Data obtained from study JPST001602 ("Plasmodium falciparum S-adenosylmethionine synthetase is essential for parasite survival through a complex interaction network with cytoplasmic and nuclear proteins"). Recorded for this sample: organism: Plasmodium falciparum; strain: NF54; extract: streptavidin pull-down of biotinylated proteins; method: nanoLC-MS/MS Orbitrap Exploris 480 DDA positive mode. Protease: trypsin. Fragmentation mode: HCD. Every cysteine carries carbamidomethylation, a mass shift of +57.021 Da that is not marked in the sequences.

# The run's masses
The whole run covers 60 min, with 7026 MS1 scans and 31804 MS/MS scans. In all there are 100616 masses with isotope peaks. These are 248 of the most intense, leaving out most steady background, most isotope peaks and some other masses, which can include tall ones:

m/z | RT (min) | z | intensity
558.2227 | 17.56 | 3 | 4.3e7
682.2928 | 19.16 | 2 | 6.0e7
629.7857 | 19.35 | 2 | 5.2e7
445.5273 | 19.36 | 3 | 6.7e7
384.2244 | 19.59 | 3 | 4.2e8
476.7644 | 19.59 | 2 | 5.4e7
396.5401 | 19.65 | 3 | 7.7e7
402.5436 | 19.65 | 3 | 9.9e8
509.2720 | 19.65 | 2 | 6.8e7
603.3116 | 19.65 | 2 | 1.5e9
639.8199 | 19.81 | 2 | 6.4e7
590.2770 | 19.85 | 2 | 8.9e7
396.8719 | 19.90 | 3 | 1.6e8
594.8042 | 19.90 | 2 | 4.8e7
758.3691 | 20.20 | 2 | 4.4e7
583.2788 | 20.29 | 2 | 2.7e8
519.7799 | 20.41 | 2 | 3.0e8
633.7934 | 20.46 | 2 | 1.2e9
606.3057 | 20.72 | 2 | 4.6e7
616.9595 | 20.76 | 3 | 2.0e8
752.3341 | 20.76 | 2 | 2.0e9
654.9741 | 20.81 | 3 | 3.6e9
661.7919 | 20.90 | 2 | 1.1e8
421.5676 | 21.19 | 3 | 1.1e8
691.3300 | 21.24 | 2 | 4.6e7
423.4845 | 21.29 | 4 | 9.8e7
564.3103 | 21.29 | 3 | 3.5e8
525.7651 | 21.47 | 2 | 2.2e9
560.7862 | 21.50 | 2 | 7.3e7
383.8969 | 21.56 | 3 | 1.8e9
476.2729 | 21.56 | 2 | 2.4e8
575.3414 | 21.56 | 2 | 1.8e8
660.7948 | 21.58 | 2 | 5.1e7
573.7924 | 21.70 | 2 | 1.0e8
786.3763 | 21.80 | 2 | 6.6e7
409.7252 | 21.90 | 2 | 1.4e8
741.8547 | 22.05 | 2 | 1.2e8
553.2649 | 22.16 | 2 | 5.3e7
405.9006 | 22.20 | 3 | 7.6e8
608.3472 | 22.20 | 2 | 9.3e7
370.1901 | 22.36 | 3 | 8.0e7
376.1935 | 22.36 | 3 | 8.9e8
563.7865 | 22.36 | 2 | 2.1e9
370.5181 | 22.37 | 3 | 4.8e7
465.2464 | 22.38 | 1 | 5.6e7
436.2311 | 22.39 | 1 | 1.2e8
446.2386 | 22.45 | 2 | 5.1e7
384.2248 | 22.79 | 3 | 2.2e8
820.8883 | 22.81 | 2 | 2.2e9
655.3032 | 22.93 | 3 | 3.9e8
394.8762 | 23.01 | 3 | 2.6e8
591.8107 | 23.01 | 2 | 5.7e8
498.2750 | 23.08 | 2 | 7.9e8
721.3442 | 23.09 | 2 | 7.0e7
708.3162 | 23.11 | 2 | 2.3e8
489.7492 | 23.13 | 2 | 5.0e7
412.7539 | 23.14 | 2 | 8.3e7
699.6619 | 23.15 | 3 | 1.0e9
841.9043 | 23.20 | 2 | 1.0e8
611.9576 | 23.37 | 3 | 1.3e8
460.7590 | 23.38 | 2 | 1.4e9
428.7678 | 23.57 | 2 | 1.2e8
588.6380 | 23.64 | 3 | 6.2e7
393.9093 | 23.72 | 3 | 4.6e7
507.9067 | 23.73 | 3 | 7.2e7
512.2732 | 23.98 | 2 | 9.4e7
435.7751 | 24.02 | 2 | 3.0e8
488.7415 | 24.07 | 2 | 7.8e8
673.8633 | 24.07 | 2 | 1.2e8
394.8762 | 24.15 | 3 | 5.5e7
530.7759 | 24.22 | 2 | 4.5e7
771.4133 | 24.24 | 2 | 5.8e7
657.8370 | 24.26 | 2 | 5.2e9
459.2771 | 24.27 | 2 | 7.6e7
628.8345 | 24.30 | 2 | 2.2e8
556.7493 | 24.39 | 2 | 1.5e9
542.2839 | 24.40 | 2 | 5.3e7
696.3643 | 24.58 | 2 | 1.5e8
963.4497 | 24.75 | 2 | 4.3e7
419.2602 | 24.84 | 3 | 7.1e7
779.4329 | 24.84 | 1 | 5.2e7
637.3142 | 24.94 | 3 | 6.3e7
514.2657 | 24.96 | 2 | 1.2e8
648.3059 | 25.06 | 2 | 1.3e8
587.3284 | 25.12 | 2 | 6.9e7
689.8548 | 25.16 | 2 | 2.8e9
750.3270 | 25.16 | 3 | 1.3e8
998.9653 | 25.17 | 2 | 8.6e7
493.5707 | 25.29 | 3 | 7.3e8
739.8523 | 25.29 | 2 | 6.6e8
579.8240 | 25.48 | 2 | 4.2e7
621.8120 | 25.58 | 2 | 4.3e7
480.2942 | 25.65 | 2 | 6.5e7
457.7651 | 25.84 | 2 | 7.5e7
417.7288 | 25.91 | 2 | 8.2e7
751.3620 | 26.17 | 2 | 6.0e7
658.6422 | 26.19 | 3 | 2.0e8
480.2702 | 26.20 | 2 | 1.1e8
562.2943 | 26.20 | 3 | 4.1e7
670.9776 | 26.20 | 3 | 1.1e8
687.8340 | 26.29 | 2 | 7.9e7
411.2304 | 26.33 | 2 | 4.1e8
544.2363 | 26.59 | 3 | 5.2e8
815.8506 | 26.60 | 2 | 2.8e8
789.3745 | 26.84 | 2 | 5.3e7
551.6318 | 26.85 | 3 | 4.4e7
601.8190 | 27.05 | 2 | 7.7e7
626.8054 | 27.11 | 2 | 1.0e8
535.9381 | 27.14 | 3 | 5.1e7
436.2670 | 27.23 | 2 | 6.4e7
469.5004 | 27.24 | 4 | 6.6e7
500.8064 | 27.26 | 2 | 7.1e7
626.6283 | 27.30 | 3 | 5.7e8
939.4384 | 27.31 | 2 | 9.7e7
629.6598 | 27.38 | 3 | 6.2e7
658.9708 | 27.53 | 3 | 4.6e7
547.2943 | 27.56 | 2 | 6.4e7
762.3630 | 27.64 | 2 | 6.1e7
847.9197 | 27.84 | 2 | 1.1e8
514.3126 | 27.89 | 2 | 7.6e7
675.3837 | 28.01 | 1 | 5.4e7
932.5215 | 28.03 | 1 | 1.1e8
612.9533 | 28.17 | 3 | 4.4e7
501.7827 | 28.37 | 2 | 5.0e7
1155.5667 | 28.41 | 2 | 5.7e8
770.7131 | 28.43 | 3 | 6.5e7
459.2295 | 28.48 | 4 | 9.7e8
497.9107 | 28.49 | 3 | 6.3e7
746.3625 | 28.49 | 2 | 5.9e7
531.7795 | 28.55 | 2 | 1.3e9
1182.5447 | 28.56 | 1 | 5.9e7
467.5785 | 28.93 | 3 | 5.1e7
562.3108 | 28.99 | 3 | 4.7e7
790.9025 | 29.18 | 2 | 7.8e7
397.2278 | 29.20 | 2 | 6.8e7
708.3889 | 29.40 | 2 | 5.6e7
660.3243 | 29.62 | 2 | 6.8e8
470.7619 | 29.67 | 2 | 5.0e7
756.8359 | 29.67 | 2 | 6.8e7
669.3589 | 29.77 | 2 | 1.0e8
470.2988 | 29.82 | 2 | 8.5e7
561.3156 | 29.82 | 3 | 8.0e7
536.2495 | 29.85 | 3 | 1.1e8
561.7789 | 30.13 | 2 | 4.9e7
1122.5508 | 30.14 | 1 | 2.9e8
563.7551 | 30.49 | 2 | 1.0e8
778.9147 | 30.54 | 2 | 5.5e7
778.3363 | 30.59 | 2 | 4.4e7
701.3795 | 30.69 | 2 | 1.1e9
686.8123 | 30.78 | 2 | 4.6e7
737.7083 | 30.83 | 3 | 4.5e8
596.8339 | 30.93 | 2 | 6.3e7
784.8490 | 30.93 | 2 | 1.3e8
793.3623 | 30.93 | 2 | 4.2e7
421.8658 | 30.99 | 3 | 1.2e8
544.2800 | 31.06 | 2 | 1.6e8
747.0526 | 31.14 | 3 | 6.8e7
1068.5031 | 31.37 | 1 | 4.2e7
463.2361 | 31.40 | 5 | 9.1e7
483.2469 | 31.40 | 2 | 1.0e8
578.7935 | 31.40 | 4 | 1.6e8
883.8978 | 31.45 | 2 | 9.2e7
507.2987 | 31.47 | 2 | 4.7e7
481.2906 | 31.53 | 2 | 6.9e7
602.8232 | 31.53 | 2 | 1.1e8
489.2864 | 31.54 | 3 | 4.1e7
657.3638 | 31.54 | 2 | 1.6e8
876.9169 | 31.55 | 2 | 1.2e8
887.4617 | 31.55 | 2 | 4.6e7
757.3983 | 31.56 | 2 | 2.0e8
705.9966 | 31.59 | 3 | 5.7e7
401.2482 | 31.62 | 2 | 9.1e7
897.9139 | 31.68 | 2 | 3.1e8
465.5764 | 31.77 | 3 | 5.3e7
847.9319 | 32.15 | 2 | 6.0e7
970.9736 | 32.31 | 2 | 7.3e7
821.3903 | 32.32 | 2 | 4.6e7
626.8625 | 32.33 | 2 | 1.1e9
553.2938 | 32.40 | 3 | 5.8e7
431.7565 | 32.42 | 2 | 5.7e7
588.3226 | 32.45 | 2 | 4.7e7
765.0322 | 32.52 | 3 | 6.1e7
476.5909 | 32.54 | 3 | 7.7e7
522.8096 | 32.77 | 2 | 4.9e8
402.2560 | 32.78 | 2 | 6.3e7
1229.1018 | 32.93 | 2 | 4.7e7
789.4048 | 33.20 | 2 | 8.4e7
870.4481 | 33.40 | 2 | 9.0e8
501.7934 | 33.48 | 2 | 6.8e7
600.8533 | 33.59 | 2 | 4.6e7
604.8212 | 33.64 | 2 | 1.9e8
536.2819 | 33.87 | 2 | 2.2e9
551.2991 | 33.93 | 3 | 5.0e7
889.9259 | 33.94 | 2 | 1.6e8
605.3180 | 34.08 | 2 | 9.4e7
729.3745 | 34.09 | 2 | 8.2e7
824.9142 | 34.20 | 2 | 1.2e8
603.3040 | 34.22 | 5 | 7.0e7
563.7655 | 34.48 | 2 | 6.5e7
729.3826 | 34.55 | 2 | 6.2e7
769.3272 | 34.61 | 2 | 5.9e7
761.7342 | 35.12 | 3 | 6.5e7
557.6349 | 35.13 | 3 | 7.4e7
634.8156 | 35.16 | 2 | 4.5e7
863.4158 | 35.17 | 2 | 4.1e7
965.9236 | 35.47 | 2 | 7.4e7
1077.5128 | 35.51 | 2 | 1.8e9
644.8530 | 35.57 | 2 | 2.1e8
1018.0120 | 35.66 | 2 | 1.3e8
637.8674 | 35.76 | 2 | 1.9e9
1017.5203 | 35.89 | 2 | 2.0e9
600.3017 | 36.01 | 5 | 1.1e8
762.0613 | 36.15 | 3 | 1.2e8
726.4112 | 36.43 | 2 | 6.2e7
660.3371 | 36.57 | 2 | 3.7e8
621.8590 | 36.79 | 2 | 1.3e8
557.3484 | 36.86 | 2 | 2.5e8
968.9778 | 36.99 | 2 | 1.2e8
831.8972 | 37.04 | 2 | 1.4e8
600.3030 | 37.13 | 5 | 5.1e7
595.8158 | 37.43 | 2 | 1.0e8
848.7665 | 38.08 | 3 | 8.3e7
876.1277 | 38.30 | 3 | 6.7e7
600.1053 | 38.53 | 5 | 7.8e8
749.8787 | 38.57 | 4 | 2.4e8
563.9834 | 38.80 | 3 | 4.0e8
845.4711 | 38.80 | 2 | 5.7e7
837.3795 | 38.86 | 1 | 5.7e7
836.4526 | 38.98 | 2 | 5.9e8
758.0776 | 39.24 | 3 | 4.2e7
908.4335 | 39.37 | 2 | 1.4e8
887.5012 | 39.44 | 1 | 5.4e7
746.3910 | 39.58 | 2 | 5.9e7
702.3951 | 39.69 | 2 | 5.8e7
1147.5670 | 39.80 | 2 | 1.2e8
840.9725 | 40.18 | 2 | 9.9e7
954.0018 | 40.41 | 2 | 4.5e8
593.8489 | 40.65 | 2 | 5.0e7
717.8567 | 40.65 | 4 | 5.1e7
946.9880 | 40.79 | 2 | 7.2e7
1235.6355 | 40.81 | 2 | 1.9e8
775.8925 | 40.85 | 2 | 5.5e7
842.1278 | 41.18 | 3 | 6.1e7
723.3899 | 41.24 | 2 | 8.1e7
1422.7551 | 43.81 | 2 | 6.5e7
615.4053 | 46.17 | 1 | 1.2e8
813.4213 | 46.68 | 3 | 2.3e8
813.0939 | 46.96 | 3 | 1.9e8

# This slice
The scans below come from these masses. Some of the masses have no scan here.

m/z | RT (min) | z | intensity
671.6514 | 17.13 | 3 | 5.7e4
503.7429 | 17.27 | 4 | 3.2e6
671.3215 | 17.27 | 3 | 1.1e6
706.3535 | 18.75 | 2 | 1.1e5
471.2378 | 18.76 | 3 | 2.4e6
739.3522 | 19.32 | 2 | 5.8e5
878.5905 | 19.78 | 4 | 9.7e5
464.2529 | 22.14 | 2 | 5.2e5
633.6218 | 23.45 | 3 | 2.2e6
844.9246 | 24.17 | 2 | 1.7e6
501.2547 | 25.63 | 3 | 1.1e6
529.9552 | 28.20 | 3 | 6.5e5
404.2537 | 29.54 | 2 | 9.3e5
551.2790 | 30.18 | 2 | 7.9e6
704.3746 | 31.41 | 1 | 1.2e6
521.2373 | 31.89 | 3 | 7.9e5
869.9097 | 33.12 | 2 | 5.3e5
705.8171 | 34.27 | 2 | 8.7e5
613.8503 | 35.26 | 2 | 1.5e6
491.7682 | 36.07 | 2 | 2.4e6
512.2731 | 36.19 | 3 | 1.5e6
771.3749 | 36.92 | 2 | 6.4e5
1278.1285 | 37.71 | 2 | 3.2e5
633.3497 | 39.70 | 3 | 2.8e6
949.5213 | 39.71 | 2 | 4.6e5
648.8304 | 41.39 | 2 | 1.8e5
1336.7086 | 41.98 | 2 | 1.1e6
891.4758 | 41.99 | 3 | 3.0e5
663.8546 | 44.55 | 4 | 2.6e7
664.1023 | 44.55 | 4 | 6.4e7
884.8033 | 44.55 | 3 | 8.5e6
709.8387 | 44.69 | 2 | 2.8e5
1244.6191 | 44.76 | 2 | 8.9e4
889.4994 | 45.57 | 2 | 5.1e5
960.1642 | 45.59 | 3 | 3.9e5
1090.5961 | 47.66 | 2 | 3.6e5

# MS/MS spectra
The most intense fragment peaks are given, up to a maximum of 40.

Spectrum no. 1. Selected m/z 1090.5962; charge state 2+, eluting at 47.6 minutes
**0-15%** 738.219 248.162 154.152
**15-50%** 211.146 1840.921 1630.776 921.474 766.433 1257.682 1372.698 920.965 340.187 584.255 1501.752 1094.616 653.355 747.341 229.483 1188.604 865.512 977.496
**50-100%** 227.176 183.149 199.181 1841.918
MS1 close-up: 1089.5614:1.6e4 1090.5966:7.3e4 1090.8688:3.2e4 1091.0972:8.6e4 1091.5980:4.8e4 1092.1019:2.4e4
Peptide matches:
1) LIIPIEEDYTQVLYEITK [99%]
Assigned peaks: 183.15 is int IP-CO; 199.18 is a2; 211.15 is int IP; 227.18 is b2; 248.16 is y2; 340.19 is int PIE; 584.26 is int PIEED; 653.36 is y5; 766.43 is y6; 865.51 is y7; 920.97 is y15++; 921.47 is y15++ isotope; 977.50 is y16++; 1094.62 is y9; 1257.68 is y10; 1372.70 is y11; 1501.75 is y12; 1630.78 is y13; 1840.92 is y15; 1841.92 is y15 isotope

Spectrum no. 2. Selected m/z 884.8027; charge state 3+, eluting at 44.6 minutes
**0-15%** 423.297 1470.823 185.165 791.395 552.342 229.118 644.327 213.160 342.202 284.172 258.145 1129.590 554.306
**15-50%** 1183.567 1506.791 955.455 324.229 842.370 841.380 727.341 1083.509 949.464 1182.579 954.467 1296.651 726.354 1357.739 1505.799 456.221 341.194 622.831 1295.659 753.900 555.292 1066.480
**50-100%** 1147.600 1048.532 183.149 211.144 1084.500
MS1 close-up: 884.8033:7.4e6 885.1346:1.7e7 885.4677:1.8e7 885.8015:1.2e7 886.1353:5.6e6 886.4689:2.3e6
Peptide matches:
1) SKGEELFTGVVPILVELDGDVNGHK [99%]
Assigned peaks: 183.15 is int PI-CO; 185.17 is int LV-CO; 211.14 is int PI; 213.16 is int LV; 229.12 is int VE; 258.15 is int TGV; 284.17 is y2; 324.23 is int PIL; 341.19 is y3; 342.20 is int LVE; 423.30 is int VPIL; 552.34 is int PILVE; 554.31 is y5; 622.83 is b12++; 644.33 is b6; 726.35 is y7; 791.40 is b7; 841.38 is y8; 949.46 is b9; 954.47 is y9; 1048.53 is b10; 1066.48 is y10-NH3; 1083.51 is y10; 1129.59 is b11-H2O; 1147.60 is b11; 1182.58 is y11; 1295.66 is y12; 1357.74 is b13; 1470.82 is b14; 1505.80 is y14

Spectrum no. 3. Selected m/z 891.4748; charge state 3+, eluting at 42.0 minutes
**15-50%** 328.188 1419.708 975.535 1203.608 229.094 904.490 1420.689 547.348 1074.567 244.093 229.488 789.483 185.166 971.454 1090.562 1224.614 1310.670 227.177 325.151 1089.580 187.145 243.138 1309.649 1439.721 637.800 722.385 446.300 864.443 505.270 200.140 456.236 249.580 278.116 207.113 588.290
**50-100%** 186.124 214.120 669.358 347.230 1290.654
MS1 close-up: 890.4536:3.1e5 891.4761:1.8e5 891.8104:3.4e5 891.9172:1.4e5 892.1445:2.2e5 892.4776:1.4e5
Peptide matches:
1) NVIDQVIGSTLIESNNADEITVTVK [99%]
Assigned peaks: 186.12 is a2; 214.12 is b2; 227.18 is int LI; 229.09 is int NN; 244.09 is int DQ; 328.19 is int VID; 347.23 is y3; 446.30 is y4; 547.35 is y5; 669.36 is b6; 789.48 is y7; 904.49 is y8; 975.54 is y9; 1089.58 is y10; 1203.61 is y11; 1290.65 is y12; 1419.71 is y13

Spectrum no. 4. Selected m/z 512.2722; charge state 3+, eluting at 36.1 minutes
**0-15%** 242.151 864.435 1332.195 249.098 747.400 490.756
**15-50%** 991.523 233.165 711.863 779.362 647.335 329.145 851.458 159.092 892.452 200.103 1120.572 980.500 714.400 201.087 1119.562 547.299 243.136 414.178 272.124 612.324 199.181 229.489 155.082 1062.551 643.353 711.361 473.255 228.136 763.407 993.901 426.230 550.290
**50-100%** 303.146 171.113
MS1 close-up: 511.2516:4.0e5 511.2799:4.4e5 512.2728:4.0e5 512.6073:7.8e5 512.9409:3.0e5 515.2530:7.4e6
Peptide matches:
1) LGAAEIEHALVQHF [99%]
Assigned peaks: 171.11 is b2; 200.10 is int GAA; 201.09 is int AE; 228.14 is int VQ; 242.15 is b3; 243.14 is int EI; 272.12 is int AAE; 303.15 is y2; 329.15 is int GAAE; 414.18 is y3-NH3; 426.23 is y7++; 490.76 is y8++; 547.30 is y9++; 643.35 is y5; 647.34 is y11++; 711.36 is y13++; 714.40 is y6; 851.46 is y7; 892.45 is b9; 980.50 is y8

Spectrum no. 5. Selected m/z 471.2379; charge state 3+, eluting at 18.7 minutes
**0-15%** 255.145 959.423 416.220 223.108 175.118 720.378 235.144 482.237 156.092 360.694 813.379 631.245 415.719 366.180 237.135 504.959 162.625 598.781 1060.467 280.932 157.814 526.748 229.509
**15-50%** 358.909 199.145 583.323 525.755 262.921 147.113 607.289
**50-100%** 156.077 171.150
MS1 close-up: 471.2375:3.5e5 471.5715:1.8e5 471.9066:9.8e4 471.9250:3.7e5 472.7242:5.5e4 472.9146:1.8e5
Peptide matches:
1) VVYSDQHSIQVH [99%]
Assigned peaks: 156.08 is y1; 171.15 is a2; 199.15 is b2; 237.14 is y2-H2O; 255.15 is y2; 360.69 is y6++; 366.18 is y3-NH3; 415.72 is y7-H2O++; 482.24 is y8++; 525.76 is y9++; 583.32 is y5; 598.78 is y10-NH3++; 607.29 is y10++; 720.38 is y6

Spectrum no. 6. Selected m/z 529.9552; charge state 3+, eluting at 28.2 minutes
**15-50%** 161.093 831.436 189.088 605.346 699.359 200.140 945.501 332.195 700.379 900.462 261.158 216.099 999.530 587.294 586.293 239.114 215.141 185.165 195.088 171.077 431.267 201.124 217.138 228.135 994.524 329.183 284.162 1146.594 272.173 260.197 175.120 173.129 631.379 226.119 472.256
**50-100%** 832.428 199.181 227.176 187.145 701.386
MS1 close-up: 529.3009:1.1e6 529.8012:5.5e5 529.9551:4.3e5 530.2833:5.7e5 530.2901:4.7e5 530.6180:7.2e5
Peptide matches:
1) ITNLFVNNSLTHSK [90%]
Assigned peaks: 187.15 is a2; 215.14 is b2; 329.18 is b3; 472.26 is y4; 900.46 is y8; 999.53 is y9; 1146.59 is y10

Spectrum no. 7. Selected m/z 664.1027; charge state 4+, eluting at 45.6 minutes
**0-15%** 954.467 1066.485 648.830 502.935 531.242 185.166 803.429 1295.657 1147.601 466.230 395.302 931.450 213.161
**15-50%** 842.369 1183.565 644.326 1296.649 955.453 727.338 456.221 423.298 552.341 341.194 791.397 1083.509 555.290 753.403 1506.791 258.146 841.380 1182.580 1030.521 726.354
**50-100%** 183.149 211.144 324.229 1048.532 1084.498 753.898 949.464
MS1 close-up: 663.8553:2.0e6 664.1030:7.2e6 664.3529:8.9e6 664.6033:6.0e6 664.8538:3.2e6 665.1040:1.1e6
Against scan 2, the neutral mass is about 1.00 Da heavier. The peaks in common include that scan's b6, b7, b9, b10, b11 and y3. Shifted by that mass: scan 2's y5 to 555.29, y7 to 727.34, y8 to 842.37, y9 to 955.45, y10 to 1084.50.
Peptide matches:
1) SKGEELFTGVVPILVELDGDVN[Deamidated]GHK [99%]
Assigned peaks: 183.15 is int PI-CO; 185.17 is int LV-CO; 211.14 is int PI; 213.16 is int LV; 258.15 is int TGV; 324.23 is int PIL; 341.19 is y3; 423.30 is int VPIL; 456.22 is y4; 466.23 is b9-H2O++; 502.94 is y14+++; 531.24 is b5; 552.34 is int PILVE; 555.29 is y5; 644.33 is b6; 648.83 is y12++; 727.34 is y7; 753.90 is y14++; 791.40 is b7; 803.43 is y15++; 842.37 is y8; 931.45 is b9-H2O; 949.46 is b9; 955.45 is y9; 1030.52 is b10-H2O; 1048.53 is b10; 1066.49 is y10-H2O; 1084.50 is y10; 1147.60 is b11; 1183.57 is y11; 1296.65 is y12; 1506.79 is y14

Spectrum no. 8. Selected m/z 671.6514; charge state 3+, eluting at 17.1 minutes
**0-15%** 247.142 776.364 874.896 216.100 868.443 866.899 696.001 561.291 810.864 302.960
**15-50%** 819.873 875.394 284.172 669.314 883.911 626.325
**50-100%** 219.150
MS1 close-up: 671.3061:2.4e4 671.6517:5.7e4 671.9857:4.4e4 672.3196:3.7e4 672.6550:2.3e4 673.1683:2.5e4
Peptide matches:
1) FVQSSQSDHEEINN[Deamidated]LHK [45%]
2) FVQSSQSDHEEIN[Deamidated]NLHK [40%]
Localization is not certain.
Assigned peaks, taking the likeliest candidate: 216.10 is int QS; 219.15 is a2; 247.14 is b2; 284.17 is y2; 626.33 is y5; 776.36 is y13++; 810.86 is y14-H2O++; 819.87 is y14++; 868.44 is y7; 874.90 is y15-H2O++; 875.39 is y15-NH3++; 883.91 is y15++

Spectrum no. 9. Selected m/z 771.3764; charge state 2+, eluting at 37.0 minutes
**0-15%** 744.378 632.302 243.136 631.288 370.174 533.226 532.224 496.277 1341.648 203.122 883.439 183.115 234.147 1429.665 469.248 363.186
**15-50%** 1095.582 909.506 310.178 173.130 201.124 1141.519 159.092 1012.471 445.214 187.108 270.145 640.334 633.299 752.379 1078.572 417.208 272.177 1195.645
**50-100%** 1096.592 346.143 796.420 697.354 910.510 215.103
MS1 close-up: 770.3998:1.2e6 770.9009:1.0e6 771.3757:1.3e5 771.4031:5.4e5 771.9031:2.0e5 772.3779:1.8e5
Peptide matches:
1) ISSLEEMFEIESK [99%]
Assigned peaks: 173.13 is a2; 183.12 is b2-H2O; 201.12 is b2; 234.15 is y2; 270.15 is b3-H2O; 363.19 is y3; 752.38 is y6; 883.44 is y7; 1012.47 is y8; 1141.52 is y9; 1341.65 is y11
Further peaks fit a co-eluting peptide: VDMVWIVGGSSVYK (2+), giving 215.10 is b2; 310.18 is y2; 346.14 is b3; 445.21 is b4; 496.28 is y4; 640.33 is y6; 697.35 is y7; 744.38 is b6; 796.42 is y8; 909.51 is y9

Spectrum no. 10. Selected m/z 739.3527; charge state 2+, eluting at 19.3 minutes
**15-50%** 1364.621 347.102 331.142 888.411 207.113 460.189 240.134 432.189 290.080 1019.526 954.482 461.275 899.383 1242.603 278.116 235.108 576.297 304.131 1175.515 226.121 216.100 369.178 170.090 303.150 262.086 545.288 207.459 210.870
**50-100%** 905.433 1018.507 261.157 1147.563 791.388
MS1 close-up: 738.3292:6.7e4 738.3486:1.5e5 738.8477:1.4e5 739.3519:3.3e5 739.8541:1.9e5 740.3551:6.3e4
Peptide matches:
1) IGCELNTNDTVNK [99%]
Assigned peaks: 216.10 is int NT; 261.16 is y2; 262.09 is int CE-CO; 290.08 is int CE; 303.15 is a3; 331.14 is b3; 347.10 is int GCE; 432.19 is a4; 460.19 is b4; 461.28 is y4; 576.30 is y5; 791.39 is y7; 888.41 is y8-NH3; 905.43 is y8; 1018.51 is y9; 1147.56 is y10; 1364.62 is y12

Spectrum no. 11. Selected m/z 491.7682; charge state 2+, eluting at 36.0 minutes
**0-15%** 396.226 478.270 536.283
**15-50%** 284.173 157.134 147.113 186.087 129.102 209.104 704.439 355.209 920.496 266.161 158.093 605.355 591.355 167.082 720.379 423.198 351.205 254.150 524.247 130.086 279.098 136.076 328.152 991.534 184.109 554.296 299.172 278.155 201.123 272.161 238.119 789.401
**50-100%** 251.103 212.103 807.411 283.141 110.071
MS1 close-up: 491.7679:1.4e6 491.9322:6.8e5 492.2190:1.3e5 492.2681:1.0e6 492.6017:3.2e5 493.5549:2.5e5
Peptide matches:
1) DYLLSLMK [99%]
Assigned peaks: 129.10 is y1-H2O; 130.09 is y1-NH3; 136.08 is Y immonium; 147.11 is y1; 251.10 is a2; 278.16 is y2; 279.10 is b2; 478.27 is y4; 591.36 is y5; 704.44 is y6

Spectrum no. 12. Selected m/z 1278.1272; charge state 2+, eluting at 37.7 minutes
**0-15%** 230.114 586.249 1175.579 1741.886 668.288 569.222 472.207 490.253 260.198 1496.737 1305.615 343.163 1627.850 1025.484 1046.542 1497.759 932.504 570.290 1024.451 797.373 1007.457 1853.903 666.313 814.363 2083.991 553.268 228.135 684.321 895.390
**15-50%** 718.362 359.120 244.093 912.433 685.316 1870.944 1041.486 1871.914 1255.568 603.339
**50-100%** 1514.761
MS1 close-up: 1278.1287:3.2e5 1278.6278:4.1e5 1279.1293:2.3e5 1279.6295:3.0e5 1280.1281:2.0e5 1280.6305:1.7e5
Peptide matches:
1) NEDLNVENLPLEENTIDIDDIK [99%]
Assigned peaks: 228.14 is int LN; 244.09 is b2; 260.20 is y2; 343.16 is int DLN; 359.12 is b3; 472.21 is b4; 490.25 is y4; 569.22 is b5-NH3; 586.25 is b5; 603.34 is y5; 668.29 is b6-NH3; 684.32 is int PLEENT; 685.32 is b6; 718.36 is y6; 814.36 is b7; 932.50 is y8; 1024.45 is b9-NH3; 1041.49 is b9; 1046.54 is y9; 1175.58 is y10; 1496.74 is y13-H2O; 1497.76 is y13-NH3; 1514.76 is y13; 1627.85 is y14; 1741.89 is y15; 1853.90 is y16-NH3; 1870.94 is y16

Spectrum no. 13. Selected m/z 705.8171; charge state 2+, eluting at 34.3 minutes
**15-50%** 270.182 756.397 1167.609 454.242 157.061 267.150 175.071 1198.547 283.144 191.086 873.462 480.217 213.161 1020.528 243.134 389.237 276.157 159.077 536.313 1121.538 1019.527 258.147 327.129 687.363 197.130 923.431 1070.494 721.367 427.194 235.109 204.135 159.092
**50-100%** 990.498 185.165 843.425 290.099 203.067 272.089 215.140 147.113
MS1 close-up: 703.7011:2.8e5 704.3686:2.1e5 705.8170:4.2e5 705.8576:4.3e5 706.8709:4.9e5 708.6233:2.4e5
Peptide matches:
1) SDSMFSGYFLEK [99%]
Assigned peaks: 147.11 is y1; 175.07 is a2; 203.07 is b2; 215.14 is int LE-CO; 235.11 is int FS; 243.13 is int LE; 258.15 is y2-H2O; 272.09 is b3-H2O; 276.16 is y2; 290.10 is b3; 389.24 is y3; 536.31 is y4; 756.40 is y6; 843.43 is y7; 990.50 is y8; 1121.54 is y9

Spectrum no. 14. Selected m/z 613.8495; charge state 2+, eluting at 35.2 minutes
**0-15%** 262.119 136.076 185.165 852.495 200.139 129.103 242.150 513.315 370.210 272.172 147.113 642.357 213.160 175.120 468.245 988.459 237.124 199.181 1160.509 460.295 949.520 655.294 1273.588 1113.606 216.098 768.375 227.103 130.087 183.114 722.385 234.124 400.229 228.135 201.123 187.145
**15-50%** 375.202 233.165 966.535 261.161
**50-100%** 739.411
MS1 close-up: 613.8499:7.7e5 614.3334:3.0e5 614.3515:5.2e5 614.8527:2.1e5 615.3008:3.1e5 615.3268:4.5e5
Peptide matches:
1) LFNLPEIQPR [99%]
Assigned peaks: 175.12 is y1; 200.14 is int NL-CO; 227.10 is int PE; 228.14 is int NL; 233.17 is a2; 234.12 is int FN-CO; 242.15 is int IQ; 261.16 is b2; 262.12 is int FN; 272.17 is y2; 370.21 is y6++; 375.20 is b3; 400.23 is y3; 468.25 is int PEIQ; 513.32 is y4; 642.36 is y5; 722.39 is y6-NH3; 739.41 is y6; 852.50 is y7; 949.52 is y8-NH3; 966.54 is y8; 1113.61 is y9
Further peaks fit a co-eluting peptide: VLLQILGDGYINDNHR (3+), giving 213.16 is b2; 655.29 is y5; 768.38 is y6; 988.46 is y8; 1160.51 is y10; 1273.59 is y11

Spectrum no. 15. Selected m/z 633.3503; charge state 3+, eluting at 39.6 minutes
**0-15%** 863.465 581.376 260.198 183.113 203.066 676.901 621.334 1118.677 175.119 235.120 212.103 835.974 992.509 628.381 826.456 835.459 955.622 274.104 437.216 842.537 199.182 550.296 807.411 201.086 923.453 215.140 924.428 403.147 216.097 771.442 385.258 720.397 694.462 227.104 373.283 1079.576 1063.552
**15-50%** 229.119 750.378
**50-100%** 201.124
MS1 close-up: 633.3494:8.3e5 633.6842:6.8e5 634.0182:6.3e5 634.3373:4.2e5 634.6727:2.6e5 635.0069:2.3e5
Peptide matches:
1) DLETSPHYLLNEILIK [99%]
Assigned peaks: 201.12 is a2; 229.12 is b2; 235.12 is int PH; 260.20 is y2; 373.28 is y3; 628.38 is y10++; 676.90 is y11++; 826.46 is y14-H2O++; 835.46 is y14++; 842.54 is y7; 955.62 is y8; 1118.68 is y9

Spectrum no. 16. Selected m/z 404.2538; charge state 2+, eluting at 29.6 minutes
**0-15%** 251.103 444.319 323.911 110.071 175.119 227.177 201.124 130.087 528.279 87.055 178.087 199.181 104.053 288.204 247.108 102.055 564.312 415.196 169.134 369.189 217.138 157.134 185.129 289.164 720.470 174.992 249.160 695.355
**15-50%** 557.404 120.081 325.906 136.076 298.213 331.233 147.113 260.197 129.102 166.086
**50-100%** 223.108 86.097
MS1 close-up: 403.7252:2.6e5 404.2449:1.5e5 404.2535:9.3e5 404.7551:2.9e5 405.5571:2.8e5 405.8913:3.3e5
Peptide matches:
1) SYLIALK [98%]
Assigned peaks: 86.10 is L/I immonium; 129.10 is y1-H2O; 130.09 is y1-NH3; 136.08 is Y immonium; 147.11 is y1; 157.13 is int IA-CO; 185.13 is int IA; 199.18 is int LI-CO; 223.11 is a2; 227.18 is int LI; 251.10 is b2; 260.20 is y2; 298.21 is int LIA; 331.23 is y3; 444.32 is y4; 557.40 is y5; 720.47 is y6

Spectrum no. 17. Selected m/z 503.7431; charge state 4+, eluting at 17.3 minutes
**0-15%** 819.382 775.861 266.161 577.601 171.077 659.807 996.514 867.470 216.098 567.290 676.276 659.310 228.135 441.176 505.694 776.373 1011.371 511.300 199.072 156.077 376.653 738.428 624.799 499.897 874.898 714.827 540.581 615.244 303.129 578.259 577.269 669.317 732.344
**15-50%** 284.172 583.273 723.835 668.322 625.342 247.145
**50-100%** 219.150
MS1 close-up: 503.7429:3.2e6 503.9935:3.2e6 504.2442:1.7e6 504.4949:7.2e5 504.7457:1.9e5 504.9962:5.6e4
Peptide matches:
1) FVQSSQSDHEEINNLHK [99%]
Assigned peaks: 216.10 is int QS; 219.15 is a2; 228.14 is int VQ; 247.15 is b2; 266.16 is y2-H2O; 284.17 is y2; 303.13 is int QSS; 511.30 is y4; 567.29 is y9++; 624.80 is y10++; 625.34 is y5; 659.31 is b6-H2O; 659.81 is y11-NH3++; 668.32 is y11++; 723.84 is y12-NH3++; 732.34 is y12++; 738.43 is y6; 775.86 is y13++; 819.38 is y14++; 867.47 is y7; 874.90 is y15-NH3++; 996.51 is y8

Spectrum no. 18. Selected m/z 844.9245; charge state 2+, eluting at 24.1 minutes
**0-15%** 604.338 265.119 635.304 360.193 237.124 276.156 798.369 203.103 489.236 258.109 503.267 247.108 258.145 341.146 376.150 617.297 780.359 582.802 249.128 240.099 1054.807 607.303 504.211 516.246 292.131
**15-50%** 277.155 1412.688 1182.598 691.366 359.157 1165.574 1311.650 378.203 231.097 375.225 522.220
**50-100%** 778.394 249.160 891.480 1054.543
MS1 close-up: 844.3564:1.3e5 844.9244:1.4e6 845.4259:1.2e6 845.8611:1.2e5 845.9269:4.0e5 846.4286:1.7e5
Peptide matches:
1) IYTEQYISSTQVEK [99%]
Assigned peaks: 203.10 is int TE-CO; 231.10 is int TE; 237.12 is int YT-CO; 240.10 is int EQ-H2O; 247.11 is int YT-H2O; 249.16 is a2; 258.11 is int EQ; 258.15 is y2-H2O; 265.12 is int YT; 276.16 is y2; 277.16 is b2; 292.13 is int QY; 341.15 is int TEQ-H2O; 359.16 is int TEQ; 360.19 is b3-H2O; 375.23 is y3; 378.20 is b3; 489.24 is b4-H2O; 522.22 is int YTEQ; 582.80 is y10-H2O++; 604.34 is y5; 617.30 is b5-H2O; 635.30 is b5; 691.37 is y6; 778.39 is y7; 780.36 is b6-H2O; 798.37 is b6; 891.48 is y8; 1054.54 is y9; 1165.57 is y10-NH3; 1182.60 is y10; 1311.65 is y11; 1412.69 is y12

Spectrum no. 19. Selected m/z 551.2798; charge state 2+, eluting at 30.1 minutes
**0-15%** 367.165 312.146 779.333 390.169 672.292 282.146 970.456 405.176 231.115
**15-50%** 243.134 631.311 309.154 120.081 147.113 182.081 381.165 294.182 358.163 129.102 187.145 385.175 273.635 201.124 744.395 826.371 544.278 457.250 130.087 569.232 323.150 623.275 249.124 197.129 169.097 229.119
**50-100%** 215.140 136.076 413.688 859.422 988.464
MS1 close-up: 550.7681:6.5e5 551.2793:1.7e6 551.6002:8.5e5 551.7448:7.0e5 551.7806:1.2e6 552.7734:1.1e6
Peptide matches:
1) IEDISSYFK [99%]
Assigned peaks: 120.08 is F immonium; 129.10 is y1-H2O; 130.09 is y1-NH3; 136.08 is Y immonium; 147.11 is y1; 201.12 is int IS; 215.14 is a2; 229.12 is int DI; 243.13 is b2; 294.18 is y2; 358.16 is b3; 457.25 is y3; 544.28 is y4; 631.31 is y5; 744.40 is y6; 859.42 is y7; 970.46 is y8-H2O; 988.46 is y8

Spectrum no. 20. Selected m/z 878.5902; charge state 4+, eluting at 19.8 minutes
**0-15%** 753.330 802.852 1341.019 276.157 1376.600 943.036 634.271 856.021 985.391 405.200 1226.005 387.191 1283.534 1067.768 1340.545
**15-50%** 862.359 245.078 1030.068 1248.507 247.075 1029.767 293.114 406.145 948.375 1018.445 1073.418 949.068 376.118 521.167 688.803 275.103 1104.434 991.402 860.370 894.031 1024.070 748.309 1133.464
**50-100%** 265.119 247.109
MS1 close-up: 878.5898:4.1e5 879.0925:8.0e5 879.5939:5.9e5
Peptide matches:
1) EYMDEYDDN[Deamidated]KDDEEDVEKDDGVNNNDEEK [85%]
2) EYMDEYDDNKDDEEDVEKDDGVNNNDEEK at M+1 [5%]
Either deamidation, or the instrument picked a heavier isotope.
Assigned peaks, taking the likeliest candidate: 245.08 is int DE; 247.08 is int MD; 265.12 is a2; 275.10 is b2-H2O; 276.16 is y2; 293.11 is b2; 376.12 is int MDE; 387.19 is y3-H2O; 405.20 is y3; 406.15 is b3-H2O; 521.17 is b4-H2O; 634.27 is y5; 688.80 is y12++; 748.31 is y6; 753.33 is y13++; 802.85 is y14++; 856.02 is y22+++; 860.37 is y15++; 862.36 is y7; 1018.45 is y9; 1030.07 is y26+++; 1104.43 is y19++; 1133.46 is y10; 1226.01 is y21++; 1248.51 is y11; 1283.53 is y22++; 1341.02 is y23++; 1376.60 is y12

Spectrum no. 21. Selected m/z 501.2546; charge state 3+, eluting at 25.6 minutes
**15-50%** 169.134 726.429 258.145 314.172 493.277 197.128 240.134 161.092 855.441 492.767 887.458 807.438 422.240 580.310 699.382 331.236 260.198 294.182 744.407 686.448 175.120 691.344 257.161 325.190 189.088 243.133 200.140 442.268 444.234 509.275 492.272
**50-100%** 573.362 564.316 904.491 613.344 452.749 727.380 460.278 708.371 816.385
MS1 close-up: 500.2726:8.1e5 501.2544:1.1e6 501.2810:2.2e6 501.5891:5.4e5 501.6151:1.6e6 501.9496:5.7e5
Peptide matches:
1) TSMNDNLISTHLR [90%]
Assigned peaks: 161.09 is a2; 175.12 is y1; 189.09 is b2; 509.28 is y4-NH3; 613.34 is y5; 726.43 is y6

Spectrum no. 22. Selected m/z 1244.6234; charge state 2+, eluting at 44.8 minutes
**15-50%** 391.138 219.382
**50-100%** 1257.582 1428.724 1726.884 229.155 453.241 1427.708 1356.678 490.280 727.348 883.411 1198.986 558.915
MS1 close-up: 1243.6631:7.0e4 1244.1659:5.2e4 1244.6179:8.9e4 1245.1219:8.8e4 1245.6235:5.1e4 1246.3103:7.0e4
Peptide matches:
1) VGNNLTYADLAVFNLYDDIETK [90%]
Assigned peaks: 490.28 is y4; 883.41 is y7; 1257.58 is y10; 1356.68 is y11; 1427.71 is y12; 1726.88 is y15

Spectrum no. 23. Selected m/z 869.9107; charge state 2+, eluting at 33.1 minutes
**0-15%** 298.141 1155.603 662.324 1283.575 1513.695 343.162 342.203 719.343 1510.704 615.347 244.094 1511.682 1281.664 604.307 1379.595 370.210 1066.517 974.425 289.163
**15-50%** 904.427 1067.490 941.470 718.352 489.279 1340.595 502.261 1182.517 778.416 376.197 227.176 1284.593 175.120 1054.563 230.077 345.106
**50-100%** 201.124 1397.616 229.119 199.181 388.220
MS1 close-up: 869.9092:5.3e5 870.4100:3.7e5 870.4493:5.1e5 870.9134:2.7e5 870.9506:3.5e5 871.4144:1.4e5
Peptide matches:
1) DIIGGTDYWNDLSNR [99%]
Assigned peaks: 175.12 is y1; 201.12 is a2; 229.12 is b2; 230.08 is int ND; 289.16 is y2; 342.20 is b3; 343.16 is int NDL; 376.20 is y3; 489.28 is y4; 604.31 is y5; 718.35 is y6; 904.43 is y7; 1067.49 is y8; 1182.52 is y9; 1283.58 is y10; 1340.60 is y11; 1379.60 is y12-H2O; 1397.62 is y12; 1510.70 is y13
Further peaks fit a co-eluting peptide: LLDNETLYYLNPSGK (2+), giving 227.18 is b2; 388.22 is y4; 502.26 is y5; 615.35 is y6; 778.42 is y7; 1054.56 is y9; 1155.60 is y10

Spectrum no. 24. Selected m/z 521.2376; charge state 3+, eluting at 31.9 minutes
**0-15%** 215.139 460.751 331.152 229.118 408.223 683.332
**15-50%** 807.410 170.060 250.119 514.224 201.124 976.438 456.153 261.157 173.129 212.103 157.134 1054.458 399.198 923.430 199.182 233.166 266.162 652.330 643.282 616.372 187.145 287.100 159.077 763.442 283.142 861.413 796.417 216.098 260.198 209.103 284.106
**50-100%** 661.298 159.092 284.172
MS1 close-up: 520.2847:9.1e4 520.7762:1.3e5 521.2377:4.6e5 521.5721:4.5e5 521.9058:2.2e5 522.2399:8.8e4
Peptide matches:
1) WNGDIDSIFDDHK [99%]
Assigned peaks: 159.09 is W immonium; 173.13 is int SI-CO; 201.12 is int SI; 229.12 is int DI; 266.16 is y2-H2O; 284.11 is b2-NH3; 284.17 is y2; 287.10 is int NGD; 331.15 is y5++; 399.20 is y3; 456.15 is b4-NH3; 514.22 is y4; 643.28 is y5-H2O; 661.30 is y5; 861.41 is y7; 976.44 is y8

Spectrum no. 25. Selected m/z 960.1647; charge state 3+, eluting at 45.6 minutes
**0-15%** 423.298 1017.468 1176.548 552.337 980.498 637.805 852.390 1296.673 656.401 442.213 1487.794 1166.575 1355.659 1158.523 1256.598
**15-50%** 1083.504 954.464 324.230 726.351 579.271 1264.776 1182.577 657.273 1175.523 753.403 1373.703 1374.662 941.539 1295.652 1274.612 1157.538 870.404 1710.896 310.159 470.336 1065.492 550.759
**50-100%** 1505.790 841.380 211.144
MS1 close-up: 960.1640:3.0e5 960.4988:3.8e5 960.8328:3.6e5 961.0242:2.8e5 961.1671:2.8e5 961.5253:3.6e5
Peptide matches:
1) SK[Biotin]GEELFTGVVPILVELDGDVNGHK [40%]
Assigned peaks: 211.14 is int PI; 324.23 is int PIL; 423.30 is int VPIL; 442.21 is b2; 550.76 is b8-H2O++; 552.34 is int PILVE; 579.27 is b9-H2O++; 637.81 is b10++; 726.35 is y7; 753.40 is y14++; 841.38 is y8; 852.39 is b6-H2O; 870.40 is b6; 954.46 is y9; 1017.47 is b7; 1065.49 is y10-H2O; 1083.50 is y10; 1157.54 is b9-H2O; 1158.52 is b9-NH3; 1175.52 is b9; 1182.58 is y11; 1256.60 is b10-H2O; 1274.61 is b10; 1295.65 is y12; 1355.66 is b11-H2O; 1487.79 is y14-H2O; 1505.79 is y14

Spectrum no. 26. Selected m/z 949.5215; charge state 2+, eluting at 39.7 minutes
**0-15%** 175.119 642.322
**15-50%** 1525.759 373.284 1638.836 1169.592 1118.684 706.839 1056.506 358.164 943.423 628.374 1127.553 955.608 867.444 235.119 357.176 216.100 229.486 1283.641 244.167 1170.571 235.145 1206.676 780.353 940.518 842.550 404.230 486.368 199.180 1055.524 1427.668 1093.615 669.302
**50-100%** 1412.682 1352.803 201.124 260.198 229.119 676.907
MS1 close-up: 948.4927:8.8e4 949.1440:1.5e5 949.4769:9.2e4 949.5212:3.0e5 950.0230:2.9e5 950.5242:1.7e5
Same neutral mass as scan 15, at another charge and at about the same time. The peaks in common include scan 15's b2, y2, y3, y7, y8, y9, y10++ and y11++.
Peptide matches:
1) DLETSPHYLLNEILIK [99%]
Assigned peaks: 201.12 is a2; 229.12 is b2; 235.12 is int PH; 260.20 is y2; 357.18 is int LNE; 358.16 is b3; 373.28 is y3; 486.37 is y4; 628.37 is y10++; 642.32 is b11++; 676.91 is y11++; 706.84 is b12++; 780.35 is b7; 842.55 is y7; 940.52 is precursor-H2O++; 943.42 is b8; 955.61 is y8; 1056.51 is b9; 1118.68 is y9; 1169.59 is b10; 1283.64 is b11; 1352.80 is y11; 1412.68 is b12; 1525.76 is b13; 1638.84 is b14

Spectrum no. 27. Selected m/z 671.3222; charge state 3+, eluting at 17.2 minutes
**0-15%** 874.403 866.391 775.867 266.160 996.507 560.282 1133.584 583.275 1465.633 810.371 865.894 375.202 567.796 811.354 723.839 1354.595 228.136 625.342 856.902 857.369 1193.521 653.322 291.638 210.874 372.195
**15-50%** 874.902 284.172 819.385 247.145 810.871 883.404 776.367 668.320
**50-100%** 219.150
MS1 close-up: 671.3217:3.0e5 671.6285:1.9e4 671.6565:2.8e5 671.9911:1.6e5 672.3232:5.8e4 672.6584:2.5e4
The same neutral mass as scan 17, in a different charge state and at about the same time. The peaks in common include scan 17's b2, y2, y5, y8, y11++, y13++ and y14++.
Peptide matches:
1) FVQSSQSDHEEINNLHK [99%]
Assigned peaks: 219.15 is a2; 228.14 is int VQ; 247.15 is b2; 266.16 is y2-H2O; 284.17 is y2; 375.20 is b3; 625.34 is y5; 668.32 is y11++; 723.84 is y12-NH3++; 775.87 is y13++; 776.37 is y13++ isotope; 810.37 is y14-H2O++; 810.87 is y14-NH3++; 819.39 is y14++; 874.40 is y15-H2O++; 874.90 is y15-NH3++; 883.40 is y15++; 996.51 is y8; 1133.58 is y9

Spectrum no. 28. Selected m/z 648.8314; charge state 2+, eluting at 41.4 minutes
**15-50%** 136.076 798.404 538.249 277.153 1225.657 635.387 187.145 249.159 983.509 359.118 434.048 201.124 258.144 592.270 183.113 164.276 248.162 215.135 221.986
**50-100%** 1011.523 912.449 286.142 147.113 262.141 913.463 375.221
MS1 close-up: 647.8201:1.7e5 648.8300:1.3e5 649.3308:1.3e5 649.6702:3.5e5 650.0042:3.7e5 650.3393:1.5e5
Peptide matches:
1) DGIVNFIDEFK [99%]
Assigned peaks: 147.11 is y1; 258.14 is a3; 277.15 is y2-NH3; 286.14 is b3; 538.25 is y4; 798.40 is y6; 912.45 is y7; 1011.52 is y8

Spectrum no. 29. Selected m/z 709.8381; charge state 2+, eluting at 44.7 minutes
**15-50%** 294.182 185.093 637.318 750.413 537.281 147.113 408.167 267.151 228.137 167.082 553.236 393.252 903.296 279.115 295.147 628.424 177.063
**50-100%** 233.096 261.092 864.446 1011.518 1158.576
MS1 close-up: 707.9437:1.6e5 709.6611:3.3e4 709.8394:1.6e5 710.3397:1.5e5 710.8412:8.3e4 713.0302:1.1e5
Peptide matches:
1) EMFFNLEDVFK [99%]
Assigned peaks: 147.11 is y1; 228.14 is int NL; 233.10 is a2; 261.09 is b2; 267.15 is int FF-CO; 279.12 is int MF; 294.18 is y2; 295.15 is int FF; 393.25 is y3; 637.32 is y5; 750.41 is y6; 864.45 is y7; 1011.52 is y8; 1158.58 is y9

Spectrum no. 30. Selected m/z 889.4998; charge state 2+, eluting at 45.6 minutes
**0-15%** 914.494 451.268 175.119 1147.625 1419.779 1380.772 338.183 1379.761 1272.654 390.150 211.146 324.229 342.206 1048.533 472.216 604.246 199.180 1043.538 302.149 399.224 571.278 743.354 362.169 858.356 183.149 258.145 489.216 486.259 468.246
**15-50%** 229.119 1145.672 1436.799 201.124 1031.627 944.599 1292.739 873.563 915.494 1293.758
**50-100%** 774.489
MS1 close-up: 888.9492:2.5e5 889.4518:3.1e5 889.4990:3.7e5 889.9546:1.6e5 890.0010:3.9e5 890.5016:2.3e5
Peptide matches:
1) DLLGSFNSAVPLIIYR [99%]
Assigned peaks: 175.12 is y1; 183.15 is int PL-CO; 201.12 is a2; 211.15 is int PL; 229.12 is b2; 258.15 is int LGS; 324.23 is int PLI; 338.18 is y2; 342.21 is b3; 399.22 is b4; 451.27 is y3; 468.25 is b5-H2O; 486.26 is b5; 774.49 is y6; 873.56 is y7; 944.60 is y8; 1031.63 is y9; 1145.67 is y10; 1292.74 is y11; 1379.76 is y12; 1380.77 is y12 isotope; 1419.78 is y13-NH3; 1436.80 is y13

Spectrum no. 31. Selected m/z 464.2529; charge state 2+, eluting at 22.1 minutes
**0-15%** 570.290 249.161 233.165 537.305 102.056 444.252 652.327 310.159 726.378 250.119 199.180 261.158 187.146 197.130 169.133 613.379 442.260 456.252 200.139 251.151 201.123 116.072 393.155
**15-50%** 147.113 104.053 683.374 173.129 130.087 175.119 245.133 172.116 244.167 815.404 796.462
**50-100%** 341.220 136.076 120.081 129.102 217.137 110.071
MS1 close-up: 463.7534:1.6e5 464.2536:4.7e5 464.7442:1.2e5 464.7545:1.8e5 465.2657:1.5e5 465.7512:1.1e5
Peptide matches:
1) MLINDPPK [99%]
Assigned peaks: 104.05 is M immonium; 129.10 is y1-H2O; 130.09 is y1-NH3; 147.11 is y1; 217.14 is a2; 244.17 is y2; 245.13 is b2; 341.22 is y3; 456.25 is y4; 570.29 is y5; 683.37 is y6; 796.46 is y7

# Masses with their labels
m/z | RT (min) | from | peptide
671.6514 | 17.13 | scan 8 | FVQSSQSDHEEINN[Deamidated]LHK (site uncertain)
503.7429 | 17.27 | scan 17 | FVQSSQSDHEEINNLHK
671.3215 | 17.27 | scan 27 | FVQSSQSDHEEINNLHK
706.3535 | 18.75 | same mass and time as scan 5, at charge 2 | VVYSDQHSIQVH
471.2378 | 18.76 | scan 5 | VVYSDQHSIQVH
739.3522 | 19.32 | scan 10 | IGCELNTNDTVNK
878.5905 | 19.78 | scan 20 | EYMDEYDDN[Deamidated]KDDEEDVEKDDGVNNNDEEK
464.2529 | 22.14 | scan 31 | MLINDPPK
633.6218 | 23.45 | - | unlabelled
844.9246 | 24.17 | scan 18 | IYTEQYISSTQVEK
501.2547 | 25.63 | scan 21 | TSMNDNLISTHLR
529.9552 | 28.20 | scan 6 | ITNLFVNNSLTHSK
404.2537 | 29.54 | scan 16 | SYLIALK
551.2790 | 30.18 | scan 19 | IEDISSYFK
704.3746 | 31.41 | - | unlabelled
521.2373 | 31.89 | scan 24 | WNGDIDSIFDDHK
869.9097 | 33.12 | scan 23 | DIIGGTDYWNDLSNR
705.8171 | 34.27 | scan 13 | SDSMFSGYFLEK
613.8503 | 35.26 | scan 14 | LFNLPEIQPR
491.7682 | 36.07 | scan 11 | DYLLSLMK
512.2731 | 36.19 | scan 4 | LGAAEIEHALVQHF
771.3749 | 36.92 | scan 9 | ISSLEEMFEIESK
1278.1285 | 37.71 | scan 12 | NEDLNVENLPLEENTIDIDDIK
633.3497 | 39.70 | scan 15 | DLETSPHYLLNEILIK
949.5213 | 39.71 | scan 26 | DLETSPHYLLNEILIK
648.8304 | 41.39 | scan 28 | DGIVNFIDEFK
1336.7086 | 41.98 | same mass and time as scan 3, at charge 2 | NVIDQVIGSTLIESNNADEITVTVK
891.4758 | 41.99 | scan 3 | NVIDQVIGSTLIESNNADEITVTVK
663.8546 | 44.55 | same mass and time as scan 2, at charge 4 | SKGEELFTGVVPILVELDGDVNGHK
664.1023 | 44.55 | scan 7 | SKGEELFTGVVPILVELDGDVN[Deamidated]GHK
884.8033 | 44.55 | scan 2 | SKGEELFTGVVPILVELDGDVNGHK
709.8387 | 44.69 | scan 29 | EMFFNLEDVFK
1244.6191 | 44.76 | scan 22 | VGNNLTYADLAVFNLYDDIETK
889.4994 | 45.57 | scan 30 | DLLGSFNSAVPLIIYR
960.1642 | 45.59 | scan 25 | SK[Biotin]GEELFTGVVPILVELDGDVNGHK (only a guess)
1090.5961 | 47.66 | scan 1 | LIIPIEEDYTQVLYEITK